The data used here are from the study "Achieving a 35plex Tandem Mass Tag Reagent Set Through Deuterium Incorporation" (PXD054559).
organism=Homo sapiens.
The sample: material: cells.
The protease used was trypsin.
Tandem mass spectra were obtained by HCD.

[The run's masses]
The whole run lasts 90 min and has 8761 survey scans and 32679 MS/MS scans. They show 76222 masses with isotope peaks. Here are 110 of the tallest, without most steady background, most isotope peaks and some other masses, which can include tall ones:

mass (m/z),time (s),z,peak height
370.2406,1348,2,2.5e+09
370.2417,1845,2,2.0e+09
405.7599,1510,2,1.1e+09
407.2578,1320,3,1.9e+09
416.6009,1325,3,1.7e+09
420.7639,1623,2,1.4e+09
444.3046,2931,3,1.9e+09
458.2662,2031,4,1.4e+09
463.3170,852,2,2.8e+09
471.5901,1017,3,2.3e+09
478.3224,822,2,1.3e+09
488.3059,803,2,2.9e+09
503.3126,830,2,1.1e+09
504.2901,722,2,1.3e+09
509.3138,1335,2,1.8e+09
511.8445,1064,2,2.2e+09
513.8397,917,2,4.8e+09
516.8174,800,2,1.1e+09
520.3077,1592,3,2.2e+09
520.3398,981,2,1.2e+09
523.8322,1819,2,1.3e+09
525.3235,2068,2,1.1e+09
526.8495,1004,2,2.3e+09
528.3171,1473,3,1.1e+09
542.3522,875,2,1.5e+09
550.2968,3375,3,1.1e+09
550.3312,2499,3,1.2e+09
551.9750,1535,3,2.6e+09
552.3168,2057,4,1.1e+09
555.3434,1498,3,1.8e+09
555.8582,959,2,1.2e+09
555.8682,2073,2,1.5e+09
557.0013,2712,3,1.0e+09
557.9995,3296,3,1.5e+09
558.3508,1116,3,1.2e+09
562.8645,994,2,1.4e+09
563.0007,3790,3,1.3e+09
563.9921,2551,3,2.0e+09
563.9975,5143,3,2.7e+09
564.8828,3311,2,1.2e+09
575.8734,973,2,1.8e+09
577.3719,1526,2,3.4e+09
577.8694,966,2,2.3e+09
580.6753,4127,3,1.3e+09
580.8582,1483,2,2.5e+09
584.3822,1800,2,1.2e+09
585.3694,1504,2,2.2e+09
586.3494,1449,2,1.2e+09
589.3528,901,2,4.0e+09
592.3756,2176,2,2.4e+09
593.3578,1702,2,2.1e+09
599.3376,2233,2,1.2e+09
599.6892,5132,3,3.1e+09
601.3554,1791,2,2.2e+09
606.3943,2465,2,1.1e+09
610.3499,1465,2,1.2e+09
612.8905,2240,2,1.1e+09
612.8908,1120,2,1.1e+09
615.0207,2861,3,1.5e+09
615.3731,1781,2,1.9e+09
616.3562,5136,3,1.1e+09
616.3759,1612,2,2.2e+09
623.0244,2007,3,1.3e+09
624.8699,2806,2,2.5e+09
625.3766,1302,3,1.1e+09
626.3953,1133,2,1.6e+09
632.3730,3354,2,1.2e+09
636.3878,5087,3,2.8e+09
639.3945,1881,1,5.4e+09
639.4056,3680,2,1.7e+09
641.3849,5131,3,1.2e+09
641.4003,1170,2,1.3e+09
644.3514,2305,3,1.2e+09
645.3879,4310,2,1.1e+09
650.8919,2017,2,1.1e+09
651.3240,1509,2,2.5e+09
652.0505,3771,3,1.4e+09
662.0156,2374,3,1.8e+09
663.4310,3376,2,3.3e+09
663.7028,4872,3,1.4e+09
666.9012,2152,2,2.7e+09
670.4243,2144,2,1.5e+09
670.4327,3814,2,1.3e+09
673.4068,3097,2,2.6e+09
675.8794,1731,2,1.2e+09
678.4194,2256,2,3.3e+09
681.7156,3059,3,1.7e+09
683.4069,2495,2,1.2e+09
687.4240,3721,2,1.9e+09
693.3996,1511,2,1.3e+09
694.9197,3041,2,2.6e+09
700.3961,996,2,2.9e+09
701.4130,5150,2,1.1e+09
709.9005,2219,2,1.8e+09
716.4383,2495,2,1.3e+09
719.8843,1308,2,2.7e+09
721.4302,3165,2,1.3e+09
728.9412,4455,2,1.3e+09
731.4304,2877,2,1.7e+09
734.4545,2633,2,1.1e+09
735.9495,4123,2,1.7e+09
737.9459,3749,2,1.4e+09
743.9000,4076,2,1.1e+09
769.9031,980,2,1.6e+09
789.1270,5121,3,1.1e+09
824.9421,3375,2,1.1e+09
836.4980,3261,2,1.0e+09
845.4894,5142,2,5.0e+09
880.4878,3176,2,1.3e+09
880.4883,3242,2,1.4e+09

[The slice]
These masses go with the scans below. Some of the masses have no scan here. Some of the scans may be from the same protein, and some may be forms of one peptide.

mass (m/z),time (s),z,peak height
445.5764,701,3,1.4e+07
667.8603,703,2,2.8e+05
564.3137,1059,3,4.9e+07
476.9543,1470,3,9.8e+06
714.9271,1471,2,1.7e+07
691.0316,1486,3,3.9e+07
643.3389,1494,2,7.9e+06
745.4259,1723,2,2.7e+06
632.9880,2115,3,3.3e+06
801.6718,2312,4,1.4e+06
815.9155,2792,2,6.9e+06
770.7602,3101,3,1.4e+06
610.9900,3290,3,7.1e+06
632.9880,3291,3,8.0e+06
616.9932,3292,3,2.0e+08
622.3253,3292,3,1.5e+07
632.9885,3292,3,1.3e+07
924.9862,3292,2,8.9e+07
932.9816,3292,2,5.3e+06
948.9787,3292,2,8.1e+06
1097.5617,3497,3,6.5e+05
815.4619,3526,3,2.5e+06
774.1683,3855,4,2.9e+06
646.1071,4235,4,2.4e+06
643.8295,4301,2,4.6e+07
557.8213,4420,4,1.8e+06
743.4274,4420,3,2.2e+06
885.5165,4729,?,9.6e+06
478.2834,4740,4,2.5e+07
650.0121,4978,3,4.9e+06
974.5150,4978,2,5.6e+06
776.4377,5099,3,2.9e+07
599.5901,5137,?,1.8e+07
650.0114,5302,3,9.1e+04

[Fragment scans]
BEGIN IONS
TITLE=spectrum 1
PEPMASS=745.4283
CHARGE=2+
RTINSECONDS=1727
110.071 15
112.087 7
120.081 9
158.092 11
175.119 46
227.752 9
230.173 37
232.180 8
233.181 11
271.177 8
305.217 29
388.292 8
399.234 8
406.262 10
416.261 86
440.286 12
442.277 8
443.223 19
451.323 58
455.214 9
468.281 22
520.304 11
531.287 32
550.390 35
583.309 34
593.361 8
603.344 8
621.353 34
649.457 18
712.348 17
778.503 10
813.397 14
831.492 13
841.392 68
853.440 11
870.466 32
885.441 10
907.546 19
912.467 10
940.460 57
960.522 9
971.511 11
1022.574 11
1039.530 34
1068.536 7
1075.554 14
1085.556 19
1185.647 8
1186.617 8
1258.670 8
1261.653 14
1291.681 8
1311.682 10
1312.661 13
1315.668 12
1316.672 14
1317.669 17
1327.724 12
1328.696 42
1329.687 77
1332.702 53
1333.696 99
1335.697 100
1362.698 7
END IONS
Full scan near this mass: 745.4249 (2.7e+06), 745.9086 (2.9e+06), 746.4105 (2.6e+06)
Annotated peaks: 451.32 y1, 550.39 y2, 649.46 y3, 778.50 y4, 907.55 y5, 1022.57 y6, 468.28 b1, 583.31 b2, 712.35 b3, 841.39 b4, 940.46 b5, 1039.53 b6, 440.29 a1, 813.40 a4, 912.47 a5, 305.22 whole tag
Shortlist:
1. [+304.2071]-YDEEVVK[+304.2071], probability 90%
From: C-Jun-amino-terminal kinase-interacting protein 4 (SPAG9, O60271) (or a close relative)

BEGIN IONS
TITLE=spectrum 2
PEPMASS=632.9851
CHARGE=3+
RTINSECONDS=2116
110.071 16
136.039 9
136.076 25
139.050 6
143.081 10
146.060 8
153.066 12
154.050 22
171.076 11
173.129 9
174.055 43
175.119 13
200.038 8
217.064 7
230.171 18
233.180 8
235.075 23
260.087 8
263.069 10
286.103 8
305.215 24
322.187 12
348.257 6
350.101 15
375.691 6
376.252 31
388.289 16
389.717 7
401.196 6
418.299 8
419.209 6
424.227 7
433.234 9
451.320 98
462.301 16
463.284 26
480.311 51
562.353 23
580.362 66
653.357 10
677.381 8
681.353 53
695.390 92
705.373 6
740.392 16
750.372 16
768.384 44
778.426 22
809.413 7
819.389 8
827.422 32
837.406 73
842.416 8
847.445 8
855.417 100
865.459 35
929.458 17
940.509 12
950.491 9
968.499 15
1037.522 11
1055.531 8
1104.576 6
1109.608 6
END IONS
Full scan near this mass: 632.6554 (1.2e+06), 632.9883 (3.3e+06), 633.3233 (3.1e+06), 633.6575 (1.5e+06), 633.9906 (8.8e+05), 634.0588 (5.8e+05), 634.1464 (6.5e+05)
Annotated peaks: 451.32 y1, 580.36 y2, 695.39 y3, 929.46 y5, 376.25 b1, 463.28 b2, 681.35 b3, 768.38 b4, 855.42 b5, 968.50 b6, 1055.53 b7, 562.35 y2-18, 677.38 y3-18, 778.43 y4-64, 865.46 y5-64, 750.37 b4-18, 837.41 b5-18, 950.49 b6-18, 1037.52 b7-18, 348.26 a1, 653.36 a3, 740.39 a4, 827.42 a5, 940.51 a6, 217.06 int(SM[+15.9949]-18), 235.08 int(SM[+15.9949]), 263.07 int(M[+15.9949]D), 350.10 int(SM[+15.9949]D), 305.22 whole tag
Shortlist:
1. [+304.2071]-ASW[+31.9898]SSLSM[+15.9949]DEK[+304.2071], probability 90%
From: Cytochrome c oxidase subunit 4 isoform 1, mitochondrial (COX4I1, P13073)

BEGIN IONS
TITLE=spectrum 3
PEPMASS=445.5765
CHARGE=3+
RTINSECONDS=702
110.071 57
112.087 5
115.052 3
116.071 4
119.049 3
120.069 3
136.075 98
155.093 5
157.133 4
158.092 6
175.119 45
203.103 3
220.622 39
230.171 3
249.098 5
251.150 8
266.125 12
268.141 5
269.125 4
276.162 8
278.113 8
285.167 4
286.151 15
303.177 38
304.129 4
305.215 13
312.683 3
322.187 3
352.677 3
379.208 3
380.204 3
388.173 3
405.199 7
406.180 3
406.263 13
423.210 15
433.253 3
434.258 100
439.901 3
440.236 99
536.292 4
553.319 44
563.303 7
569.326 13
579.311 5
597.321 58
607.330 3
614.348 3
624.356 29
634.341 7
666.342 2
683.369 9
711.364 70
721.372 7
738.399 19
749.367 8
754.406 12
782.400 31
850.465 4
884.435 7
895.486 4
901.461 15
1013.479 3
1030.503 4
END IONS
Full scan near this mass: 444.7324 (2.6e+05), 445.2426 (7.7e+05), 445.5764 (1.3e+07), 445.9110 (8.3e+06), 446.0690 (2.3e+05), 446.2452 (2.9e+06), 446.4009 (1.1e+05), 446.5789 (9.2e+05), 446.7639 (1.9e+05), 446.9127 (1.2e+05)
Annotated peaks: 175.12 y1, 303.18 y2, 440.24 y3, 220.62 y3^2+, 553.32 y4, 624.36 y5, 312.68 y5^2+, 738.40 y6, 901.46 y7, 434.26 b1, 597.32 b2, 711.36 b3, 782.40 b4, 895.49 b5, 158.09 y1-17, 285.17 y2-18, 286.15 y2-17, 423.21 y3-17, 536.29 y4-17, 607.33 y5-17, 721.37 y6-17, 884.44 y7-17, 579.31 b2-18, 406.26 a1, 569.33 a2, 683.37 a3, 754.41 a4, 439.90 parent-17^3+, 251.15 int(LH), 266.13 int(HQ), 278.11 int(YN), 322.19 int(ALH), 379.21 int(LHQ), 110.07 immonium H, 112.09 immonium R-17, 136.08 immonium Y, 305.22 whole tag
Shortlist:
1. [+304.2071]-EYNALHQR, probability 99%
From: C-Jun-amino-terminal kinase-interacting protein 4 (SPAG9, O60271) (or a close relative)

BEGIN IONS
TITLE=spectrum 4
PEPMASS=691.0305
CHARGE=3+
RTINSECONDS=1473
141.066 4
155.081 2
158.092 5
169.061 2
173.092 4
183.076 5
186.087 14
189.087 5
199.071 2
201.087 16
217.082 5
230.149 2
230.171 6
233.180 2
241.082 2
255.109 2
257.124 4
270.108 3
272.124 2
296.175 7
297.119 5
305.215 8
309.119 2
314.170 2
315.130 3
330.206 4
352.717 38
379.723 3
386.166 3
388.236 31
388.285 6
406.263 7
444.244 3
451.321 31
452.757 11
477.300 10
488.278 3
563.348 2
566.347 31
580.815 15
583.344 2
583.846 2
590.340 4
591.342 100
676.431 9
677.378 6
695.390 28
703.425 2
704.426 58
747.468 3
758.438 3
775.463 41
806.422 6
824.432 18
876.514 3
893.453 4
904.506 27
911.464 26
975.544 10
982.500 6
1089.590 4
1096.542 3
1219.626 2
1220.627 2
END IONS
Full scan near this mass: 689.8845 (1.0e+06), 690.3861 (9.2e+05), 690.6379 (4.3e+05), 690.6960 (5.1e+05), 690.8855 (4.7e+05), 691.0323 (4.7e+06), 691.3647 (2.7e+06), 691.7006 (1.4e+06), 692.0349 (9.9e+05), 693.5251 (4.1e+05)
Annotated peaks: 451.32 y1, 566.35 y2, 695.39 y3, 824.43 y4, 911.46 y5, 982.50 y6, 1096.54 y7, 406.26 b1, 477.30 b2, 591.34 b3, 704.43 b4, 775.46 b5, 904.51 b6, 975.54 b7, 1089.59 b8, 677.38 y3-18, 806.42 y4-18, 893.45 y5-18, 758.44 b5-17, 563.35 a3, 676.43 a4, 747.47 a5, 876.51 a6, 158.09 int(AN-28), 173.09 int(AE-28), 183.08 int(AE-18), 186.09 int(AN), 189.09 int(SE-28), 199.07 int(SE-18), 201.09 int(AE), 217.08 int(SE), 257.12 int(ANA), 272.12 int(AEA), 297.12 int(EAN-18), 314.17 int(LAE), 315.13 int(EAN), 386.17 int(AEAN), 305.22 whole tag
Shortlist:
1. [+304.2071]-TANLAEANASEEDK[+304.2071], probability 99%
From: E3 ubiquitin-protein ligase RBBP6 (RBBP6, Q7Z6E9)

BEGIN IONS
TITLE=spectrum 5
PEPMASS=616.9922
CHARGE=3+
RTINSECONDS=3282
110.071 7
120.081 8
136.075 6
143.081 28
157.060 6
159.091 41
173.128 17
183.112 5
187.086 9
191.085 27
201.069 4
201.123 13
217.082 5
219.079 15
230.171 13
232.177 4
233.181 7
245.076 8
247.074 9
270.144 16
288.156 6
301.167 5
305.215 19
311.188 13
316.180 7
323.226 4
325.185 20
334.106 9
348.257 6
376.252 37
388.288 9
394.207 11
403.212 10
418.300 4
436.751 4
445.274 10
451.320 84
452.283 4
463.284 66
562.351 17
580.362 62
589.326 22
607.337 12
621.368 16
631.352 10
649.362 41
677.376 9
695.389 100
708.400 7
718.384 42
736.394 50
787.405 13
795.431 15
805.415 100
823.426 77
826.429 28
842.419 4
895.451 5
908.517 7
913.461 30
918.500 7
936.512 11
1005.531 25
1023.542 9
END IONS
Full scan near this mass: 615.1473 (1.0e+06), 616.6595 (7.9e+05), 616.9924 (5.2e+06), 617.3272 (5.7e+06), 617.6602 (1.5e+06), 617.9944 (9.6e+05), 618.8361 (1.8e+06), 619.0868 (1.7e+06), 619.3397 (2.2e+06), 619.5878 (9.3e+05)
Relative to scan 2, this peptide measures about 47.98 Da lighter. The peaks in common include that scan's b1, b2, y1, y2 and y3.
Annotated peaks: 451.32 y1, 580.36 y2, 695.39 y3, 826.43 y4, 913.46 y5, 376.25 b1, 463.28 b2, 649.36 b3, 736.39 b4, 823.43 b5, 936.51 b6, 1023.54 b7, 562.35 y2-18, 677.38 y3-18, 895.45 y5-18, 445.27 b2-18, 631.35 b3-18, 718.38 b4-18, 805.42 b5-18, 918.50 b6-18, 1005.53 b7-18, 348.26 a1, 621.37 a3, 708.40 a4, 795.43 a5, 908.52 a6, 173.13 int(SL-28), 183.11 int(SL-18), 191.09 int(SM-28), 201.07 int(SM-18), 201.12 int(SL), 217.08 int(DE-28), 219.08 int(SM), 245.08 int(DE), 247.07 int(MD), 270.14 int(SSL-18), 288.16 int(SSL), 334.11 int(SMD), 159.09 immonium W, 305.22 whole tag
Shortlist:
1. [+304.2071]-ASWSSLSMDEK[+304.2071], probability 99%
From: Cytochrome c oxidase subunit 4 isoform 1, mitochondrial (COX4I1, P13073)

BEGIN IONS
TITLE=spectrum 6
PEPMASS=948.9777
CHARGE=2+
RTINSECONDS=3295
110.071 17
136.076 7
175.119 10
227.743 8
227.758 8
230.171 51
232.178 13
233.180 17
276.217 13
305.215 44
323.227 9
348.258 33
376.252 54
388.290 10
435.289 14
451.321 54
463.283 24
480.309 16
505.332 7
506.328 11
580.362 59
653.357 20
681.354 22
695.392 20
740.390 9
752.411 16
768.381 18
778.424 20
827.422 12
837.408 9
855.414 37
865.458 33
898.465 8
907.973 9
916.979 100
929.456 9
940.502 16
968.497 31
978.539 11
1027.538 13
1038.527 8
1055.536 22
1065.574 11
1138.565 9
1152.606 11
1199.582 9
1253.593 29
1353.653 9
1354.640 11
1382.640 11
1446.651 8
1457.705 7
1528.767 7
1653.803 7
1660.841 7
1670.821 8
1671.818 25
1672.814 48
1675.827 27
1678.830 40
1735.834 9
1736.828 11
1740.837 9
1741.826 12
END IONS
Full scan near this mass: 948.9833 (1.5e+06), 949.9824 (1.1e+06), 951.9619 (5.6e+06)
The same neutral mass as scan 2, at another charge, but 20 min later. Shared peaks include that scan's b4, b5, b6, b7, y1, y2, y3 and y5.
Annotated peaks: 451.32 y1, 580.36 y2, 695.39 y3, 929.46 y5, 376.25 b1, 463.28 b2, 681.35 b3, 768.38 b4, 855.41 b5, 968.50 b6, 1055.54 b7, 1446.65 b10, 778.42 y4-64, 865.46 y5-64, 978.54 y6-64, 1065.57 y7-64, 1152.61 y8-64, 1199.58 y8-17, 1457.71 y10-64, 837.41 b5-18, 1138.57 b8-64, 1253.59 b9-64, 1382.64 b10-64, 348.26 a1, 435.29 a2, 653.36 a3, 740.39 a4, 827.42 a5, 940.50 a6, 1027.54 a7, 916.98 parent-64^2+, 305.22 whole tag
Shortlist:
1. [+304.2071]-ASW[+31.9898]SSLSM[+15.9949]DEK[+304.2071], probability 90%
From: Cytochrome c oxidase subunit 4 isoform 1, mitochondrial (COX4I1, P13073)

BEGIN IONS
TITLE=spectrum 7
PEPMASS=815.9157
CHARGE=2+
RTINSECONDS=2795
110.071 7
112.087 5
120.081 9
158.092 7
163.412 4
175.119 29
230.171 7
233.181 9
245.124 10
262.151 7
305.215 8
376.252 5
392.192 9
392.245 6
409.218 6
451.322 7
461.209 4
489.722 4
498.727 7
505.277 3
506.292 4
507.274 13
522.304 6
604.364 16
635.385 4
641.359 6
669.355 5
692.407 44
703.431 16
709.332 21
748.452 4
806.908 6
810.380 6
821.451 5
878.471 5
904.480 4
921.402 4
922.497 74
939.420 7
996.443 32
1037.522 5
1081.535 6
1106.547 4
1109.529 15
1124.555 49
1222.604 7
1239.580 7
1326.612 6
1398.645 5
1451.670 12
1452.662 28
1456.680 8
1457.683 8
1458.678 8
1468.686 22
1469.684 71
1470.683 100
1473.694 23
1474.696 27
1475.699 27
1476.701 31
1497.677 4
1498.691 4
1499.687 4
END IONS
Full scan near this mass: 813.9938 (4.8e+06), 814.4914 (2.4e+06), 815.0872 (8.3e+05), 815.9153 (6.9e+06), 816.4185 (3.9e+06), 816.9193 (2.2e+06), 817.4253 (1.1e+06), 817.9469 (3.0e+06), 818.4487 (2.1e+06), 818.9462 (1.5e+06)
Annotated peaks: 175.12 y1, 262.15 y2, 409.22 y3, 522.30 y4, 635.39 y5, 692.41 y6, 821.45 y7, 922.50 y8, 1037.52 y9, 1124.56 y10, 1239.58 y11, 392.25 b1, 507.27 b2, 709.33 b4, 810.38 b5, 939.42 b6, 996.44 b7, 1109.53 b8, 1222.60 b9, 158.09 y1-17, 245.12 y2-17, 392.19 y3-17, 505.28 y4-17, 904.48 y8-18, 1106.55 y10-18, 921.40 b6-18, 1081.54 a8, 806.91 parent-18^2+, 112.09 immonium R-17, 120.08 immonium F, 305.22 whole tag
Shortlist:
1. [+304.2071]-SDSDTEGLLFSR, probability 99%
From: Band 4.1-like protein 1 (EPB41L1, Q9H4G0)

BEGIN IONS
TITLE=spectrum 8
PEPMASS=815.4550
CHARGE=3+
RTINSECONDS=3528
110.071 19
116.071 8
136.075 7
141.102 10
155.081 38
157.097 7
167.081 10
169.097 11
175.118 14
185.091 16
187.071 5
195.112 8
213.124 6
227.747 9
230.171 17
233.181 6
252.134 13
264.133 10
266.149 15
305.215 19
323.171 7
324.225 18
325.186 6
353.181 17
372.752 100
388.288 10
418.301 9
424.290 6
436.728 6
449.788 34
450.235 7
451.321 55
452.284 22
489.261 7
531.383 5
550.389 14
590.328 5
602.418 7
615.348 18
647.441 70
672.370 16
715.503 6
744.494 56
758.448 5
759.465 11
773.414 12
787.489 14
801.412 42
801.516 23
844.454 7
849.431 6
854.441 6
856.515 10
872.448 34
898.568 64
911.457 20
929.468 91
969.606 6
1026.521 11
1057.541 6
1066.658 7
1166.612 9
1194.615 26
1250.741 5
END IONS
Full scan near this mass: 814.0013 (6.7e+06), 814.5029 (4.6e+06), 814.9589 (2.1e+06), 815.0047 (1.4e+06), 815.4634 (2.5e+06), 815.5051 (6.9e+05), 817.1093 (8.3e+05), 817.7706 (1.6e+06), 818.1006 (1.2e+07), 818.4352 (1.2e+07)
Annotated peaks: 451.32 y1, 550.39 y2, 647.44 y3, 324.23 y3^2+, 744.49 y4, 372.75 y4^2+, 801.52 y5, 898.57 y6, 449.79 y6^2+, 969.61 y7, 1066.66 y8, 1250.74 y10, 758.45 y13^2+, 452.28 b1, 615.35 b2, 672.37 b3, 801.41 b4, 872.45 b5, 929.47 b6, 1026.52 b7, 1194.62 b9, 854.44 b5-18, 911.46 b6-18, 424.29 a1, 773.41 a4, 844.45 a5, 1166.61 a9, 141.10 int(PA-28), 155.08 int(GP), 157.10 int(PS-28), 167.08 int(PS-18), 169.10 int(PA), 185.09 int(PS), 187.07 int(GE), 195.11 int(PP), 252.13 int(GPP), 266.15 int(PPA), 323.17 int(AGPP), 353.18 int(PAPS), 450.24 int(PPAPS), 136.08 immonium Y, 305.22 whole tag
Shortlist:
1. [+304.2071]-FYGEAGPPAPSPAPGPPVK[+304.2071], probability 99%
From: Tigger transposable element-derived protein 5 (TIGD5, Q53EQ6)

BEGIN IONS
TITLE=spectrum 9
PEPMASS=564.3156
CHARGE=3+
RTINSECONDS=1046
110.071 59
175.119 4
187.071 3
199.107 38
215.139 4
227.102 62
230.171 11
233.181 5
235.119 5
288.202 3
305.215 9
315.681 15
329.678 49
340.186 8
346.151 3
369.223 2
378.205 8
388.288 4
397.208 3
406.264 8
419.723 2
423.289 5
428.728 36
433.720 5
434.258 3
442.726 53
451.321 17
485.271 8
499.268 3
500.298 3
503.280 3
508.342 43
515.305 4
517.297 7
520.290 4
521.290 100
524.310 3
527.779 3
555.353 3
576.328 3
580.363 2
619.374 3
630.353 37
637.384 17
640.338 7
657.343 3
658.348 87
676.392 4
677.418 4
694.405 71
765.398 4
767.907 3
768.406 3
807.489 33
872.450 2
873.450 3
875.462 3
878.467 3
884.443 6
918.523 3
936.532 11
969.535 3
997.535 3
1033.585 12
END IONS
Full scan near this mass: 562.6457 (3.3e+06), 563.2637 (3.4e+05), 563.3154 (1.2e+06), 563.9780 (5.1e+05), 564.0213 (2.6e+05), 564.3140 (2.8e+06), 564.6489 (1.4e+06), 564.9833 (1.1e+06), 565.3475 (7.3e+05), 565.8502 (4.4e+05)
Annotated peaks: 451.32 y1, 508.34 y2, 637.38 y3, 694.41 y4, 807.49 y5, 936.53 y6, 1033.59 y7, 517.30 y7^2+, 406.26 b1, 521.29 b2, 658.35 b3, 329.68 b3^2+, 378.21 b4^2+, 884.44 b5, 442.73 b5^2+, 997.54 b6, 499.27 b6^2+, 527.78 b7^2+, 619.37 y3-18, 676.39 y4-18, 918.52 y6-18, 503.28 b2-18, 640.34 b3-18, 433.72 b5-18^2+, 630.35 a3, 969.54 a6, 187.07 int(GE), 199.11 int(PE-28), 227.10 int(PE), 235.12 int(HP), 340.19 int(PEI), 397.21 int(PEIG), 110.07 immonium H, 305.22 whole tag
Shortlist:
1. [+304.2071]-TDHPEIGEGK[+304.2071], probability 99%
From: MICOS complex subunit MIC60 (IMMT, Q16891)

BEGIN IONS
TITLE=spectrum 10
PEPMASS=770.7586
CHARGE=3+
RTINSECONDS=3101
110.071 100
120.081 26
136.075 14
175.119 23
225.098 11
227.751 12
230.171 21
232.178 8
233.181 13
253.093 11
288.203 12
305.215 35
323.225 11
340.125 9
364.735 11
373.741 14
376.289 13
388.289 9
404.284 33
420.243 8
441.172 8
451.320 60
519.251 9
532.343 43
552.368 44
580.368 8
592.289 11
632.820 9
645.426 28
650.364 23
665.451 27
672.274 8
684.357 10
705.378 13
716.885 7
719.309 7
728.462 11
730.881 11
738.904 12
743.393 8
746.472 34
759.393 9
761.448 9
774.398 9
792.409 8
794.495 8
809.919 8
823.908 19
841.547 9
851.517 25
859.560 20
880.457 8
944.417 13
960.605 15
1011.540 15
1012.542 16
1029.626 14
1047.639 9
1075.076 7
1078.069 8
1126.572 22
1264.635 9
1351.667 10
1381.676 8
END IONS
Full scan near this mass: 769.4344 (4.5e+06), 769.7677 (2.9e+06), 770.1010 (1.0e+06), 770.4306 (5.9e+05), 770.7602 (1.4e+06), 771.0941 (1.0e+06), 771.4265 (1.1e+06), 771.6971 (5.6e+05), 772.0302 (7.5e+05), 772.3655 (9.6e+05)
Annotated peaks: 451.32 y1, 552.37 y2, 665.45 y3, 794.50 y4, 851.52 y5, 1011.54 y6, 1126.57 y7, 404.28 b1, 532.34 b2, 645.43 b3, 746.47 b4, 859.56 b5, 960.61 b6, 1047.64 b7, 650.36 b9^2+, 728.46 b4-18, 841.55 b5-18, 1029.63 b7-18, 376.29 a1, 225.10 int(SH), 253.09 int(HD), 340.13 int(SHD), 441.17 int(TSHD), 110.07 immonium H, 305.22 whole tag, 1012.54 y6 isotope
Shortlist:
1. [+304.2071]-VQITLTSHDC[+57.0215]GELTK[+304.2071], probability 99%
From: Pterin-4-alpha-carbinolamine dehydratase 2 (PCBD2, Q9H0N5)

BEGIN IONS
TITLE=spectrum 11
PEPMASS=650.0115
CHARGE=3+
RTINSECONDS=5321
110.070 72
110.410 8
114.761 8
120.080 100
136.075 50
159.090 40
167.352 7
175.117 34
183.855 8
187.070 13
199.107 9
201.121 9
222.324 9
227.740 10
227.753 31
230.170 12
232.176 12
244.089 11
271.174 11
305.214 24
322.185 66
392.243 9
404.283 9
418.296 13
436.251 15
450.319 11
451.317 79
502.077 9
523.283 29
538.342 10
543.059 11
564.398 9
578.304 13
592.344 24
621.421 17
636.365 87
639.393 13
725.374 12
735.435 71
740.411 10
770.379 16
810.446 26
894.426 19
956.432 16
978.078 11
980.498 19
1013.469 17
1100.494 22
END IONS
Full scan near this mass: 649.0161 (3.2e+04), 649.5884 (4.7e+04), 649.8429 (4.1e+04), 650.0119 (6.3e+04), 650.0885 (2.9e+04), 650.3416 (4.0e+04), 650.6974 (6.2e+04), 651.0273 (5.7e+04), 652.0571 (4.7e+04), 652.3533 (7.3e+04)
Annotated peaks: 175.12 y1, 322.19 y2, 770.38 y6, 956.43 y8, 1013.47 y9, 1100.49 y10, 392.24 b1, 523.28 b2, 636.37 b3, 735.44 b4, 187.07 int(GE), 201.12 int(IS), 244.09 int(GGE), 120.08 immonium F, 136.08 immonium Y, 305.21 whole tag
Shortlist:
1. [+304.2071]-SMLVISGGEGYIDFR, probability 99%
From: C-Jun-amino-terminal kinase-interacting protein 4 (SPAG9, O60271)

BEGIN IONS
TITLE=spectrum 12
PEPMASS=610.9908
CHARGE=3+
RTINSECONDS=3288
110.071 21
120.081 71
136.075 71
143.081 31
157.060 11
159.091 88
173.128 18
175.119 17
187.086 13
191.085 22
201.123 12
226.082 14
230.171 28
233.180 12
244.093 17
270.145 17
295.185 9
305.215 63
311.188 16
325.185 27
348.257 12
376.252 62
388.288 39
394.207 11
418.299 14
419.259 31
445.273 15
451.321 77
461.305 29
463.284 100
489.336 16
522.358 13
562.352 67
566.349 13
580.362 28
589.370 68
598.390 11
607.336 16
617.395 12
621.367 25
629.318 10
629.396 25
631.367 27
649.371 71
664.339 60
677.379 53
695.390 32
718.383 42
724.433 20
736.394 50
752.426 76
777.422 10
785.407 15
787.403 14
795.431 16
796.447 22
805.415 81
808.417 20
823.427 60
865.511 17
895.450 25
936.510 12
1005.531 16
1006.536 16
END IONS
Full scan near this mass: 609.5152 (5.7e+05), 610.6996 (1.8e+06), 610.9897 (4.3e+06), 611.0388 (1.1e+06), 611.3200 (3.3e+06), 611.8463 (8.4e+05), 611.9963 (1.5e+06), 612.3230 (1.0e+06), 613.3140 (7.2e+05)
Annotated peaks: none made
Shortlist: unassigned

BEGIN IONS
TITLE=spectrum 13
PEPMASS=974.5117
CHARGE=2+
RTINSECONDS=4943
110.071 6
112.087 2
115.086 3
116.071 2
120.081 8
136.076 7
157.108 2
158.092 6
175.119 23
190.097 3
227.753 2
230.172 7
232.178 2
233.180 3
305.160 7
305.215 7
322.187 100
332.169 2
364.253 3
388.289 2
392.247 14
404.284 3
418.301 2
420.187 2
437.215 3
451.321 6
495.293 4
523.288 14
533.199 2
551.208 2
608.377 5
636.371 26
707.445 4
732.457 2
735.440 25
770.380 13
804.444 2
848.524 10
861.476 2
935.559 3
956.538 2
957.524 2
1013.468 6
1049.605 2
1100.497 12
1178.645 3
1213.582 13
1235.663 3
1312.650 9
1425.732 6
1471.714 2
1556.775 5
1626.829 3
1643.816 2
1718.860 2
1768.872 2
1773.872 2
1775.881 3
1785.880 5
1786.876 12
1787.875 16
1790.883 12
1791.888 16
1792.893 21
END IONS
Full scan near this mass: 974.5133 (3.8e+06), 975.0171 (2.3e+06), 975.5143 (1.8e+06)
The same neutral mass as scan 11, at another charge, but 6 min earlier. Recurring here: scan 11's b2, b3, b4, y1, y2, y6, y9 and y10.
Annotated peaks: 175.12 y1, 322.19 y2, 437.22 y3, 770.38 y6, 1013.47 y9, 1100.50 y10, 1213.58 y11, 1312.65 y12, 1425.73 y13, 1556.78 y14, 392.25 b1, 523.29 b2, 636.37 b3, 735.44 b4, 848.52 b5, 935.56 b6, 1049.61 b8, 1178.65 b9, 1235.66 b10, 1626.83 b13, 157.11 y1-18, 158.09 y1-17, 305.16 y2-17, 420.19 y3-17, 364.25 a1, 495.29 a2, 608.38 a3, 707.45 a4, 112.09 immonium R-17, 120.08 immonium F, 136.08 immonium Y, 305.22 whole tag
Shortlist:
1. [+304.2071]-SMLVISGGEGYIDFR, probability 99%
From: C-Jun-amino-terminal kinase-interacting protein 4 (SPAG9, O60271)

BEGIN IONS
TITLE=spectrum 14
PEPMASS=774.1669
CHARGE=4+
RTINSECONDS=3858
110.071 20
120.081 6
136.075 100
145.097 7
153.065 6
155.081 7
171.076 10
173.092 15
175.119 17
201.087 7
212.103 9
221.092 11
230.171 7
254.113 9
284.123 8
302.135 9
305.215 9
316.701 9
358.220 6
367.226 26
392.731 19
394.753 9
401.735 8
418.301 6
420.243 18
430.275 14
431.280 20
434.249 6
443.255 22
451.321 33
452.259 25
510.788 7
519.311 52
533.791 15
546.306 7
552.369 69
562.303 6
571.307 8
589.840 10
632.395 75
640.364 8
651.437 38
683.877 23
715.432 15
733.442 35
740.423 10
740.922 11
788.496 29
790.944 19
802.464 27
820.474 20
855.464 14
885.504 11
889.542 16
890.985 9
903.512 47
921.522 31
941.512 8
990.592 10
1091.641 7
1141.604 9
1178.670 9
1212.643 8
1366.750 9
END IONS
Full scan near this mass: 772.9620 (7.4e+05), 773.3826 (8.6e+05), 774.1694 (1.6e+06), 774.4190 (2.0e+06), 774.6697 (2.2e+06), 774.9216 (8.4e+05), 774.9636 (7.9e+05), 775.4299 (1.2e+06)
Annotated peaks: 451.32 y1, 552.37 y2, 651.44 y3, 788.50 y4, 394.75 y4^2+, 889.54 y5, 990.59 y6, 1091.64 y7, 1178.67 y8, 589.84 y8^2+, 640.36 y9^2+, 1366.75 y10, 683.88 y10^2+, 740.42 y11^2+, 790.94 y12^2+, 855.46 y13^2+, 890.99 y14^2+, 941.51 y15^2+, 420.24 b1, 519.31 b2, 632.40 b3, 733.44 b4, 820.47 b5, 921.52 b6, 1141.60 b8, 1212.64 b9, 715.43 b4-18, 802.46 b5-18, 903.51 b6-18, 145.10 int(AT-28), 155.08 int(AT-18), 173.09 int(AT), 201.09 int(AE), 221.09 int(YG), 284.12 int(TAE-18), 302.14 int(TAE), 110.07 immonium H, 136.08 immonium Y, 305.22 whole tag, 740.92 y11^2+ isotope
Shortlist:
1. [+304.2071]-DVLTSTYGATAETLSTSTTTHVTK[+304.2071], probability 99%
From: Band 4.1-like protein 1 (EPB41L1, Q9H4G0)

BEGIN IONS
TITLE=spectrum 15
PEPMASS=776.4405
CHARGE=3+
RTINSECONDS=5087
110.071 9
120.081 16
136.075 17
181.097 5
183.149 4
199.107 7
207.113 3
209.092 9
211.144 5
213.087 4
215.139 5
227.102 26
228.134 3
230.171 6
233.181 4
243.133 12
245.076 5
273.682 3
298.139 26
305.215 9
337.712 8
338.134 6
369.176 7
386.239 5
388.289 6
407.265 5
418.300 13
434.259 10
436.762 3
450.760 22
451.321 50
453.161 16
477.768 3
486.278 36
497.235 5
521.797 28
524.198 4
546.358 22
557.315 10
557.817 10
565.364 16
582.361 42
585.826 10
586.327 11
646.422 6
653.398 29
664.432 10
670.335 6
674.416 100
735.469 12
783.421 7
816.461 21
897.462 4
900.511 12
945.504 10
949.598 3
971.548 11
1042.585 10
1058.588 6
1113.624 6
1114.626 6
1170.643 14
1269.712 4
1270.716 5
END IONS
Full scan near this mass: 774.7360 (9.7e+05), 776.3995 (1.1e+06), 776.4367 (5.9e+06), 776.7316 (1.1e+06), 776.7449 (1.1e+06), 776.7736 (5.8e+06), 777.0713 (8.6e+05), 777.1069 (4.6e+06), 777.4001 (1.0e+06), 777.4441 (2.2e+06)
Annotated peaks: 451.32 y1, 582.36 y2, 653.40 y3, 816.46 y4, 945.50 y5, 1058.59 y6, 418.30 b1, 546.36 b2, 674.42 b3, 900.51 b5, 971.55 b6, 1042.59 b7, 1113.62 b8, 1170.64 b9, 1269.71 b10, 646.42 a3, 199.11 int(PE-28), 209.09 int(PE-18), 215.14 int(LE-28), 227.10 int(PE), 228.13 int(AGV), 243.13 int(LE), 298.14 int(PEA), 369.18 int(PEAA), 497.24 int(PEAAAG), 136.08 immonium Y, 305.22 whole tag, 1114.63 b8 isotope, 1270.72 b10 isotope
Shortlist:
1. [+304.2071]-LQQPEAAAGVLEYAMK[+304.2071], probability 90%
From: Serine/threonine-protein kinase mTOR (MTOR, P42345)

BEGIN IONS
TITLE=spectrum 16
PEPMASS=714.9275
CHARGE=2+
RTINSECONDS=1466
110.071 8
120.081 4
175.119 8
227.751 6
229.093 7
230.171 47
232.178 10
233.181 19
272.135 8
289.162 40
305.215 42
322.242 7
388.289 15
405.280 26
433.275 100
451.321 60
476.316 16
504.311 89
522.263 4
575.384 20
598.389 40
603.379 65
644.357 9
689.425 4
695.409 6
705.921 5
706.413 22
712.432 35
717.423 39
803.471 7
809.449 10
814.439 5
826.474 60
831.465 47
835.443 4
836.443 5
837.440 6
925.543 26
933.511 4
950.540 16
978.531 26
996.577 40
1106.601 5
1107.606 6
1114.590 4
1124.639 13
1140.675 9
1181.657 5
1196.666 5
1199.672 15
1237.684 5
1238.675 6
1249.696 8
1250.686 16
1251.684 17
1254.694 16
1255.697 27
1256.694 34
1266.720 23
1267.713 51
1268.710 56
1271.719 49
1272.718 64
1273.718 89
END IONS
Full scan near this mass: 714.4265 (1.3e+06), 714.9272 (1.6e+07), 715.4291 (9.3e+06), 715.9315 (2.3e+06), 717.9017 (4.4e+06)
Annotated peaks: 451.32 y1, 598.39 y2, 712.43 y3, 826.47 y4, 925.54 y5, 996.58 y6, 433.28 b1, 504.31 b2, 603.38 b3, 717.42 b4, 831.47 b5, 978.53 b6, 695.41 y3-17, 809.45 y4-17, 814.44 b5-17, 405.28 a1, 476.32 a2, 575.38 a3, 689.43 a4, 803.47 a5, 950.54 a6, 705.92 parent-18^2+, 706.41 parent-17^2+, 229.09 int(NN), 120.08 immonium F, 305.22 whole tag
Shortlist:
1. [+304.2071]-QAVNNFK[+304.2071], probability 99%
From: E3 ubiquitin-protein ligase RBBP6 (RBBP6, Q7Z6E9)

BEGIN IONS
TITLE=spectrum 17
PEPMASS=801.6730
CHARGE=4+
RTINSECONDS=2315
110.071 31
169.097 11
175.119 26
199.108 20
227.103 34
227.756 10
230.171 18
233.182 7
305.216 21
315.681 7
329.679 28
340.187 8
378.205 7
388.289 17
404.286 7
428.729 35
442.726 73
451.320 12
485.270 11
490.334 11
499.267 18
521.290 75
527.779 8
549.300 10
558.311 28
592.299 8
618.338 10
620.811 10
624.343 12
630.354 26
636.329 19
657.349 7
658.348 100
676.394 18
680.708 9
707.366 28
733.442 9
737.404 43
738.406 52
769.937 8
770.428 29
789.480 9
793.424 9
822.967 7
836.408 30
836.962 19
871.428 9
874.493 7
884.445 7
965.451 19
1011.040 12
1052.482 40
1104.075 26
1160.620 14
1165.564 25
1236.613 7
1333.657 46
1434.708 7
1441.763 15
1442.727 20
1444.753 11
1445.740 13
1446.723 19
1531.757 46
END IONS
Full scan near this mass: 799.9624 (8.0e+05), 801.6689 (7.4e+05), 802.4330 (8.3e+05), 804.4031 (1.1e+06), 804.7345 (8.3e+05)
Compared with scan 9, the neutral mass is about 1512.74 Da heavier. Shared peaks include that scan's b2, b3, b3^2+, b4^2+, b5, b5^2+, b6^2+ and b7^2+.
Annotated peaks: 175.12 y1, 549.30 y5, 636.33 y6, 707.37 y7, 836.41 y8, 965.45 y9, 1052.48 y10, 1165.56 y11, 1236.61 y12, 1333.66 y13, 1434.71 y14, 1531.76 y15, 1011.04 y17^2+, 1104.08 y19^2+, 1160.62 y20^2+, 521.29 b2, 658.35 b3, 329.68 b3^2+, 378.21 b4^2+, 884.45 b5, 442.73 b5^2+, 499.27 b6^2+, 527.78 b7^2+, 592.30 b8^2+, 620.81 b9^2+, 836.96 b10^2+, 558.31 b10^3+, 624.34 b12^3+, 630.35 a3, 169.10 int(PA), 199.11 int(PT), 227.10 int(PE), 340.19 int(PEI), 490.33 int(GK[+304.2071]), 676.39 int(GEGK[+304.2071]), 110.07 immonium H, 305.22 whole tag
Shortlist:
1. [+304.2071]-TDHPEIGEGK[+304.2071]PTPALSEEASSSSIR, probability 99%
From: MICOS complex subunit MIC60 (IMMT, Q16891)

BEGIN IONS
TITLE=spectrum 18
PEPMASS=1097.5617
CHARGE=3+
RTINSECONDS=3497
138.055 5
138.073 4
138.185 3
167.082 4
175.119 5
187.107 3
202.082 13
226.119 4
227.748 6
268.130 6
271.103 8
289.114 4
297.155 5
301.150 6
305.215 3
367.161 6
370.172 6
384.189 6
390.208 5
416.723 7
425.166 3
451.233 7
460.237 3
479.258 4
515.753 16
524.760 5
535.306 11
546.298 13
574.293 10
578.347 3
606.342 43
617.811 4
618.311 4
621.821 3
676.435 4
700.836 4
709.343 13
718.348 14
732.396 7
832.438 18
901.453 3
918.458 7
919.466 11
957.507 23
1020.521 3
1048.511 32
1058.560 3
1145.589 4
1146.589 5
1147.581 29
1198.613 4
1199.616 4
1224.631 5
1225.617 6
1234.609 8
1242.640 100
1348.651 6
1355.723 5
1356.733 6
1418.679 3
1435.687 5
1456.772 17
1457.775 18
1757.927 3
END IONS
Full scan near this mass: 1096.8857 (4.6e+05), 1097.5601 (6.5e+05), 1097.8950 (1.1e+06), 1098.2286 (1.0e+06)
Annotated peaks: 175.12 y1, 390.21 y3, 546.30 y5, 732.40 y7, 957.51 y9, 479.26 y9^2+, 1058.56 y10, 1145.59 y11, 1242.64 y12, 621.82 y12^2+, 1355.72 y13, 1456.77 y14, 535.31 b2, 606.34 b3, 832.44 b5, 919.47 b6, 1048.51 b7, 1147.58 b8, 1234.61 b9, 1348.65 b10, 1435.69 b11, 1224.63 y12-18, 1225.62 y12-17, 1020.52 y20-17^2+, 901.45 b6-18, 578.35 a3, 187.11 int(VS), 202.08 int(SN), 226.12 int(PQ), 271.10 int(SNS-18), 289.11 int(SNS), 301.15 int(VSN), 305.22 whole tag, 1146.59 y11 isotope, 1356.73 y13 isotope, 1457.78 y14 isotope
Shortlist:
1. [+304.2071]-TEAPESEVSNSVSNVTIPSTPQSVGVNTR, probability 99%
From: Histone-lysine N-methyltransferase SETD5 (SETD5, Q9C0A6)

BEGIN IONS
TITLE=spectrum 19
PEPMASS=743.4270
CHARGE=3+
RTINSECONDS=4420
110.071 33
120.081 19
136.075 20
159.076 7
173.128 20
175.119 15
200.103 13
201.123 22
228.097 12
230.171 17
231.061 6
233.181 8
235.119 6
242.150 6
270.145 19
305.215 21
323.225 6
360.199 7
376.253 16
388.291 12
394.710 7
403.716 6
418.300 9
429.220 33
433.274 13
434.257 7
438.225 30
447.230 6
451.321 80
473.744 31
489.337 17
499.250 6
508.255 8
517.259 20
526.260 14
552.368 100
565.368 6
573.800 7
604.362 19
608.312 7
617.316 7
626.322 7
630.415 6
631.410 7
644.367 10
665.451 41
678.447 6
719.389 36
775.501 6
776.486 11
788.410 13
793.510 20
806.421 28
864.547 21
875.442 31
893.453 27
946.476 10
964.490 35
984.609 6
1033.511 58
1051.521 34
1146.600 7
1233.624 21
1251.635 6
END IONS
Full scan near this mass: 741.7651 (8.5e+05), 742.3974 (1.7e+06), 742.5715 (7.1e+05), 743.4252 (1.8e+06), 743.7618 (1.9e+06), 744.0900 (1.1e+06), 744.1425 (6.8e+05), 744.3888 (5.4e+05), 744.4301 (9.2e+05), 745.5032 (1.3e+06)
Annotated peaks: 451.32 y1, 552.37 y2, 665.45 y3, 793.51 y4, 864.55 y5, 376.25 b1, 489.34 b2, 604.36 b3, 719.39 b4, 806.42 b5, 893.45 b6, 964.49 b7, 1051.52 b8, 1251.64 b10, 775.50 y4-18, 776.49 y4-17, 788.41 b5-18, 875.44 b6-18, 946.48 b7-18, 1033.51 b8-18, 1146.60 b9-18, 1233.62 b10-18, 159.08 int(SA), 173.13 int(SI-28), 200.10 int(AQ), 201.12 int(SI), 231.06 int(DD), 242.15 int(QL), 305.22 whole tag
Shortlist:
1. [+304.2071]-AIDDSSASISLAQLTK[+304.2071], probability 99%
From: E3 ubiquitin-protein ligase RBBP6 (RBBP6, Q7Z6E9)

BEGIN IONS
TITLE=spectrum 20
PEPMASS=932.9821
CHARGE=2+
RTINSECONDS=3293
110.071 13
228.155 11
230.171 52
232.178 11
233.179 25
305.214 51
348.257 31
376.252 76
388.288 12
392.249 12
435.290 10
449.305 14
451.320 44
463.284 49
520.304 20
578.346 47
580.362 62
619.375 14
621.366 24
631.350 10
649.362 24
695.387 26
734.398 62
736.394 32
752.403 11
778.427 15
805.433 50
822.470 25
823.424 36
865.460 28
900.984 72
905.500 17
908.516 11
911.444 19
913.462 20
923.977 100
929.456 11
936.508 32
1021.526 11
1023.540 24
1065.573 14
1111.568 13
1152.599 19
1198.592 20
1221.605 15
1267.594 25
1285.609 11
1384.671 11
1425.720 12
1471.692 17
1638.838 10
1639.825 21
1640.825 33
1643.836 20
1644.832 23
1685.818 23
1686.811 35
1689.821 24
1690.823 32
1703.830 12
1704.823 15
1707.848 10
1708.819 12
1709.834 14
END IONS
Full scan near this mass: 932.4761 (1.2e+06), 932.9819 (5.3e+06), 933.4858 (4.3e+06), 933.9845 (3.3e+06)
Relative to scan 5, the neutral mass is about 15.99 Da heavier. Recurring here: scan 5's b3, b4, b5, b6, b7, y1, y2 and y3. Shifted by that mass: that scan's y5 to 929.46.
Annotated peaks: 451.32 y1, 580.36 y2, 695.39 y3, 929.46 y5, 376.25 b1, 463.28 b2, 649.36 b3, 736.39 b4, 823.42 b5, 936.51 b6, 1023.54 b7, 1285.61 b9, 778.43 y4-64, 865.46 y5-64, 911.44 y5-18, 1065.57 y7-64, 1111.57 y7-18, 1152.60 y8-64, 1198.59 y8-18, 1384.67 y9-18, 1425.72 y10-64, 1471.69 y10-18, 631.35 b3-18, 1221.61 b9-64, 1267.59 b9-18, 348.26 a1, 435.29 a2, 621.37 a3, 908.52 a6, 900.98 parent-64^2+, 923.98 parent-18^2+, 305.21 whole tag
Shortlist:
1. [+304.2071]-ASWSSLSM[+15.9949]DEK[+304.2071], probability 99%
From: Cytochrome c oxidase subunit 4 isoform 1, mitochondrial (COX4I1, P13073)

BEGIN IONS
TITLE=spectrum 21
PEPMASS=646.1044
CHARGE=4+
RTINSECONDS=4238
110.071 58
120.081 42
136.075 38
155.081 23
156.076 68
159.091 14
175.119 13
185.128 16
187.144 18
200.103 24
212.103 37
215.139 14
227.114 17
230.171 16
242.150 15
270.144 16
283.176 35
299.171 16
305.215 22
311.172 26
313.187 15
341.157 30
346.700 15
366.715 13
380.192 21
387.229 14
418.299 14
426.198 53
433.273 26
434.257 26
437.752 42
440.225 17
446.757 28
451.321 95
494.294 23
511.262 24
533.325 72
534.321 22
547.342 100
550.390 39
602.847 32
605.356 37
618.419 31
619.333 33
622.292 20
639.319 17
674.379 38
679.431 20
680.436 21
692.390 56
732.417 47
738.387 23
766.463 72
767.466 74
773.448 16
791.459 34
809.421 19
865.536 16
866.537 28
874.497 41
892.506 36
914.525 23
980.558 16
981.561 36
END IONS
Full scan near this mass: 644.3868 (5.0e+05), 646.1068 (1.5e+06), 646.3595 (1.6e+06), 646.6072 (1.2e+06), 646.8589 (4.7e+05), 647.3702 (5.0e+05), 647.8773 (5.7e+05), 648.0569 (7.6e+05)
Annotated peaks: 156.08 y1, 227.11 y2, 341.16 y3, 440.23 y4, 511.26 y5, 639.32 y6, 738.39 y7, 809.42 y8, 433.27 b1, 534.32 b2, 605.36 b3, 692.39 b4, 791.46 b5, 892.51 b6, 212.10 y4-17^2+, 622.29 y6-17, 674.38 b4-18, 773.45 b5-18, 874.50 b6-18, 242.15 int(AAV), 299.17 int(AVQ), 313.19 int(LQA), 110.07 immonium H, 305.22 whole tag
Shortlist:
1. [+304.2071]-QTASVTLQAIAAQNAAVQAVNAH, probability 99%
From: MICOS complex subunit MIC60 (IMMT, Q16891)

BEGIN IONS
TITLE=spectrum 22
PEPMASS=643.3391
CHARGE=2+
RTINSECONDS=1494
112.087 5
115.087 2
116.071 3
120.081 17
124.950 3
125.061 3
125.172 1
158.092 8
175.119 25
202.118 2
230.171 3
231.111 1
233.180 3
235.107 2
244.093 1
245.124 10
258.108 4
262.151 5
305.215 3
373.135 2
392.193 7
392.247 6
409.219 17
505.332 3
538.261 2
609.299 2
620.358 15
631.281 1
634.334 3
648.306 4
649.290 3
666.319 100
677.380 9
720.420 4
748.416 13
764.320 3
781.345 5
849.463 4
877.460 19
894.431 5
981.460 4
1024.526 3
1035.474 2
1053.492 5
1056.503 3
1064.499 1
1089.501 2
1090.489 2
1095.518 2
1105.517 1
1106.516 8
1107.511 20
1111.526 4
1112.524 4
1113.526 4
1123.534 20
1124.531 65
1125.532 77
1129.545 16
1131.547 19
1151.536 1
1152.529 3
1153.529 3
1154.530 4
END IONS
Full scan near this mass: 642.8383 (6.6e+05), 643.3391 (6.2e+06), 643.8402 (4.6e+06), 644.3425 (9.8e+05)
Annotated peaks: 175.12 y1, 262.15 y2, 409.22 y3, 538.26 y4, 609.30 y5, 666.32 y6, 781.35 y7, 894.43 y8, 392.25 b1, 505.33 b2, 620.36 b3, 677.38 b4, 748.42 b5, 877.46 b6, 1024.53 b7, 158.09 y1-17, 245.12 y2-17, 392.19 y3-17, 648.31 y6-18, 649.29 y6-17, 764.32 y7-17, 720.42 a5, 849.46 a6, 634.33 parent-18^2+, 235.11 int(FS), 244.09 int(DGA), 258.11 int(GAE), 373.14 int(DGAE), 112.09 immonium R-17, 120.08 immonium F, 305.22 whole tag
Shortlist:
1. [+304.2071]-SLDGAEFSR, probability 99%
From: Band 4.1-like protein 1 (EPB41L1, Q9H4G0)

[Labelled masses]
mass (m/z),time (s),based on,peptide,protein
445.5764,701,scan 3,[+304.2071]-EYNALHQR,SPAG9 (or a close relative)
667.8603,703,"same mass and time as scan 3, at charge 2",[+304.2071]-EYNALHQR,SPAG9 (or a close relative)
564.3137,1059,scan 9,[+304.2071]-TDHPEIGEGK[+304.2071],IMMT
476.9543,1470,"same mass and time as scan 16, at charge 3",[+304.2071]-QAVNNFK[+304.2071],RBBP6
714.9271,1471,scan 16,[+304.2071]-QAVNNFK[+304.2071],RBBP6
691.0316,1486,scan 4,[+304.2071]-TANLAEANASEEDK[+304.2071],RBBP6
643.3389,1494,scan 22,[+304.2071]-SLDGAEFSR,EPB41L1
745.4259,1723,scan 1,[+304.2071]-YDEEVVK[+304.2071],SPAG9 (or a close relative)
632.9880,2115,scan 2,[+304.2071]-ASW[+31.9898]SSLSM[+15.9949]DEK[+304.2071],COX4I1
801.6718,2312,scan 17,[+304.2071]-TDHPEIGEGK[+304.2071]PTPALSEEASSSSIR,IMMT
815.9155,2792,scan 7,[+304.2071]-SDSDTEGLLFSR,EPB41L1
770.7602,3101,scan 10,[+304.2071]-VQITLTSHDC[+57.0215]GELTK[+304.2071],PCBD2
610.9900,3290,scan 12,unlabelled,-
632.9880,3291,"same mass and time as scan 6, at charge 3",[+304.2071]-ASW[+31.9898]SSLSM[+15.9949]DEK[+304.2071],COX4I1
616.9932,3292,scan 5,[+304.2071]-ASWSSLSMDEK[+304.2071],COX4I1
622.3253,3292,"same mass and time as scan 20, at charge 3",[+304.2071]-ASWSSLSM[+15.9949]DEK[+304.2071],COX4I1
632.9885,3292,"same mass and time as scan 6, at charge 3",[+304.2071]-ASW[+31.9898]SSLSM[+15.9949]DEK[+304.2071],COX4I1
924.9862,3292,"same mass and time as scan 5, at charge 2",[+304.2071]-ASWSSLSMDEK[+304.2071],COX4I1
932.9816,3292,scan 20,[+304.2071]-ASWSSLSM[+15.9949]DEK[+304.2071],COX4I1
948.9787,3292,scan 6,[+304.2071]-ASW[+31.9898]SSLSM[+15.9949]DEK[+304.2071],COX4I1
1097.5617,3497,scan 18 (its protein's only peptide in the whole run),[+304.2071]-TEAPESEVSNSVSNVTIPSTPQSVGVNTR,SETD5 (rests on one peptide)
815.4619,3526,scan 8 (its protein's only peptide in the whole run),[+304.2071]-FYGEAGPPAPSPAPGPPVK[+304.2071],TIGD5 (rests on one peptide)
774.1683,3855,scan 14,[+304.2071]-DVLTSTYGATAETLSTSTTTHVTK[+304.2071],EPB41L1
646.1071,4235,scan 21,[+304.2071]-QTASVTLQAIAAQNAAVQAVNAH,IMMT
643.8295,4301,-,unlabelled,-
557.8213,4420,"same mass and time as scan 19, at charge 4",[+304.2071]-AIDDSSASISLAQLTK[+304.2071],RBBP6
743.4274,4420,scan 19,[+304.2071]-AIDDSSASISLAQLTK[+304.2071],RBBP6
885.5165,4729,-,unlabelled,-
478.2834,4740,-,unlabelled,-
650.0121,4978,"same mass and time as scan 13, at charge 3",[+304.2071]-SMLVISGGEGYIDFR,SPAG9
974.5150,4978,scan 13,[+304.2071]-SMLVISGGEGYIDFR,SPAG9
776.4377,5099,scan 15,[+304.2071]-LQQPEAAAGVLEYAMK[+304.2071],MTOR
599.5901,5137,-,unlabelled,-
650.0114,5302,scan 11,[+304.2071]-SMLVISGGEGYIDFR,SPAG9

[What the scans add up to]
- Scans 1, 3, 11 and 13: 3 peptides of C-Jun-amino-terminal kinase-interacting protein 4 (SPAG9, O60271). These scans cover residues 42-48, 155-162 and 1268-1282 of its 1321 residues. 2 of the peptides could also come from a close relative.
- Scans 4, 16 and 19: 3 peptides of E3 ubiquitin-protein ligase RBBP6 (RBBP6, Q7Z6E9). These scans cover residues 101-130 and 317-323 of its 1792 residues.
- Scans 7, 14 and 22: 3 peptides of Band 4.1-like protein 1 (EPB41L1, Q9H4G0). These scans cover residues 430-438, 648-659 and 790-813 of its 881 residues.
- Scans 9, 17 and 21: 3 peptides of MICOS complex subunit MIC60 (IMMT, Q16891). These scans cover residues 171-195 and 230-252 of its 758 residues.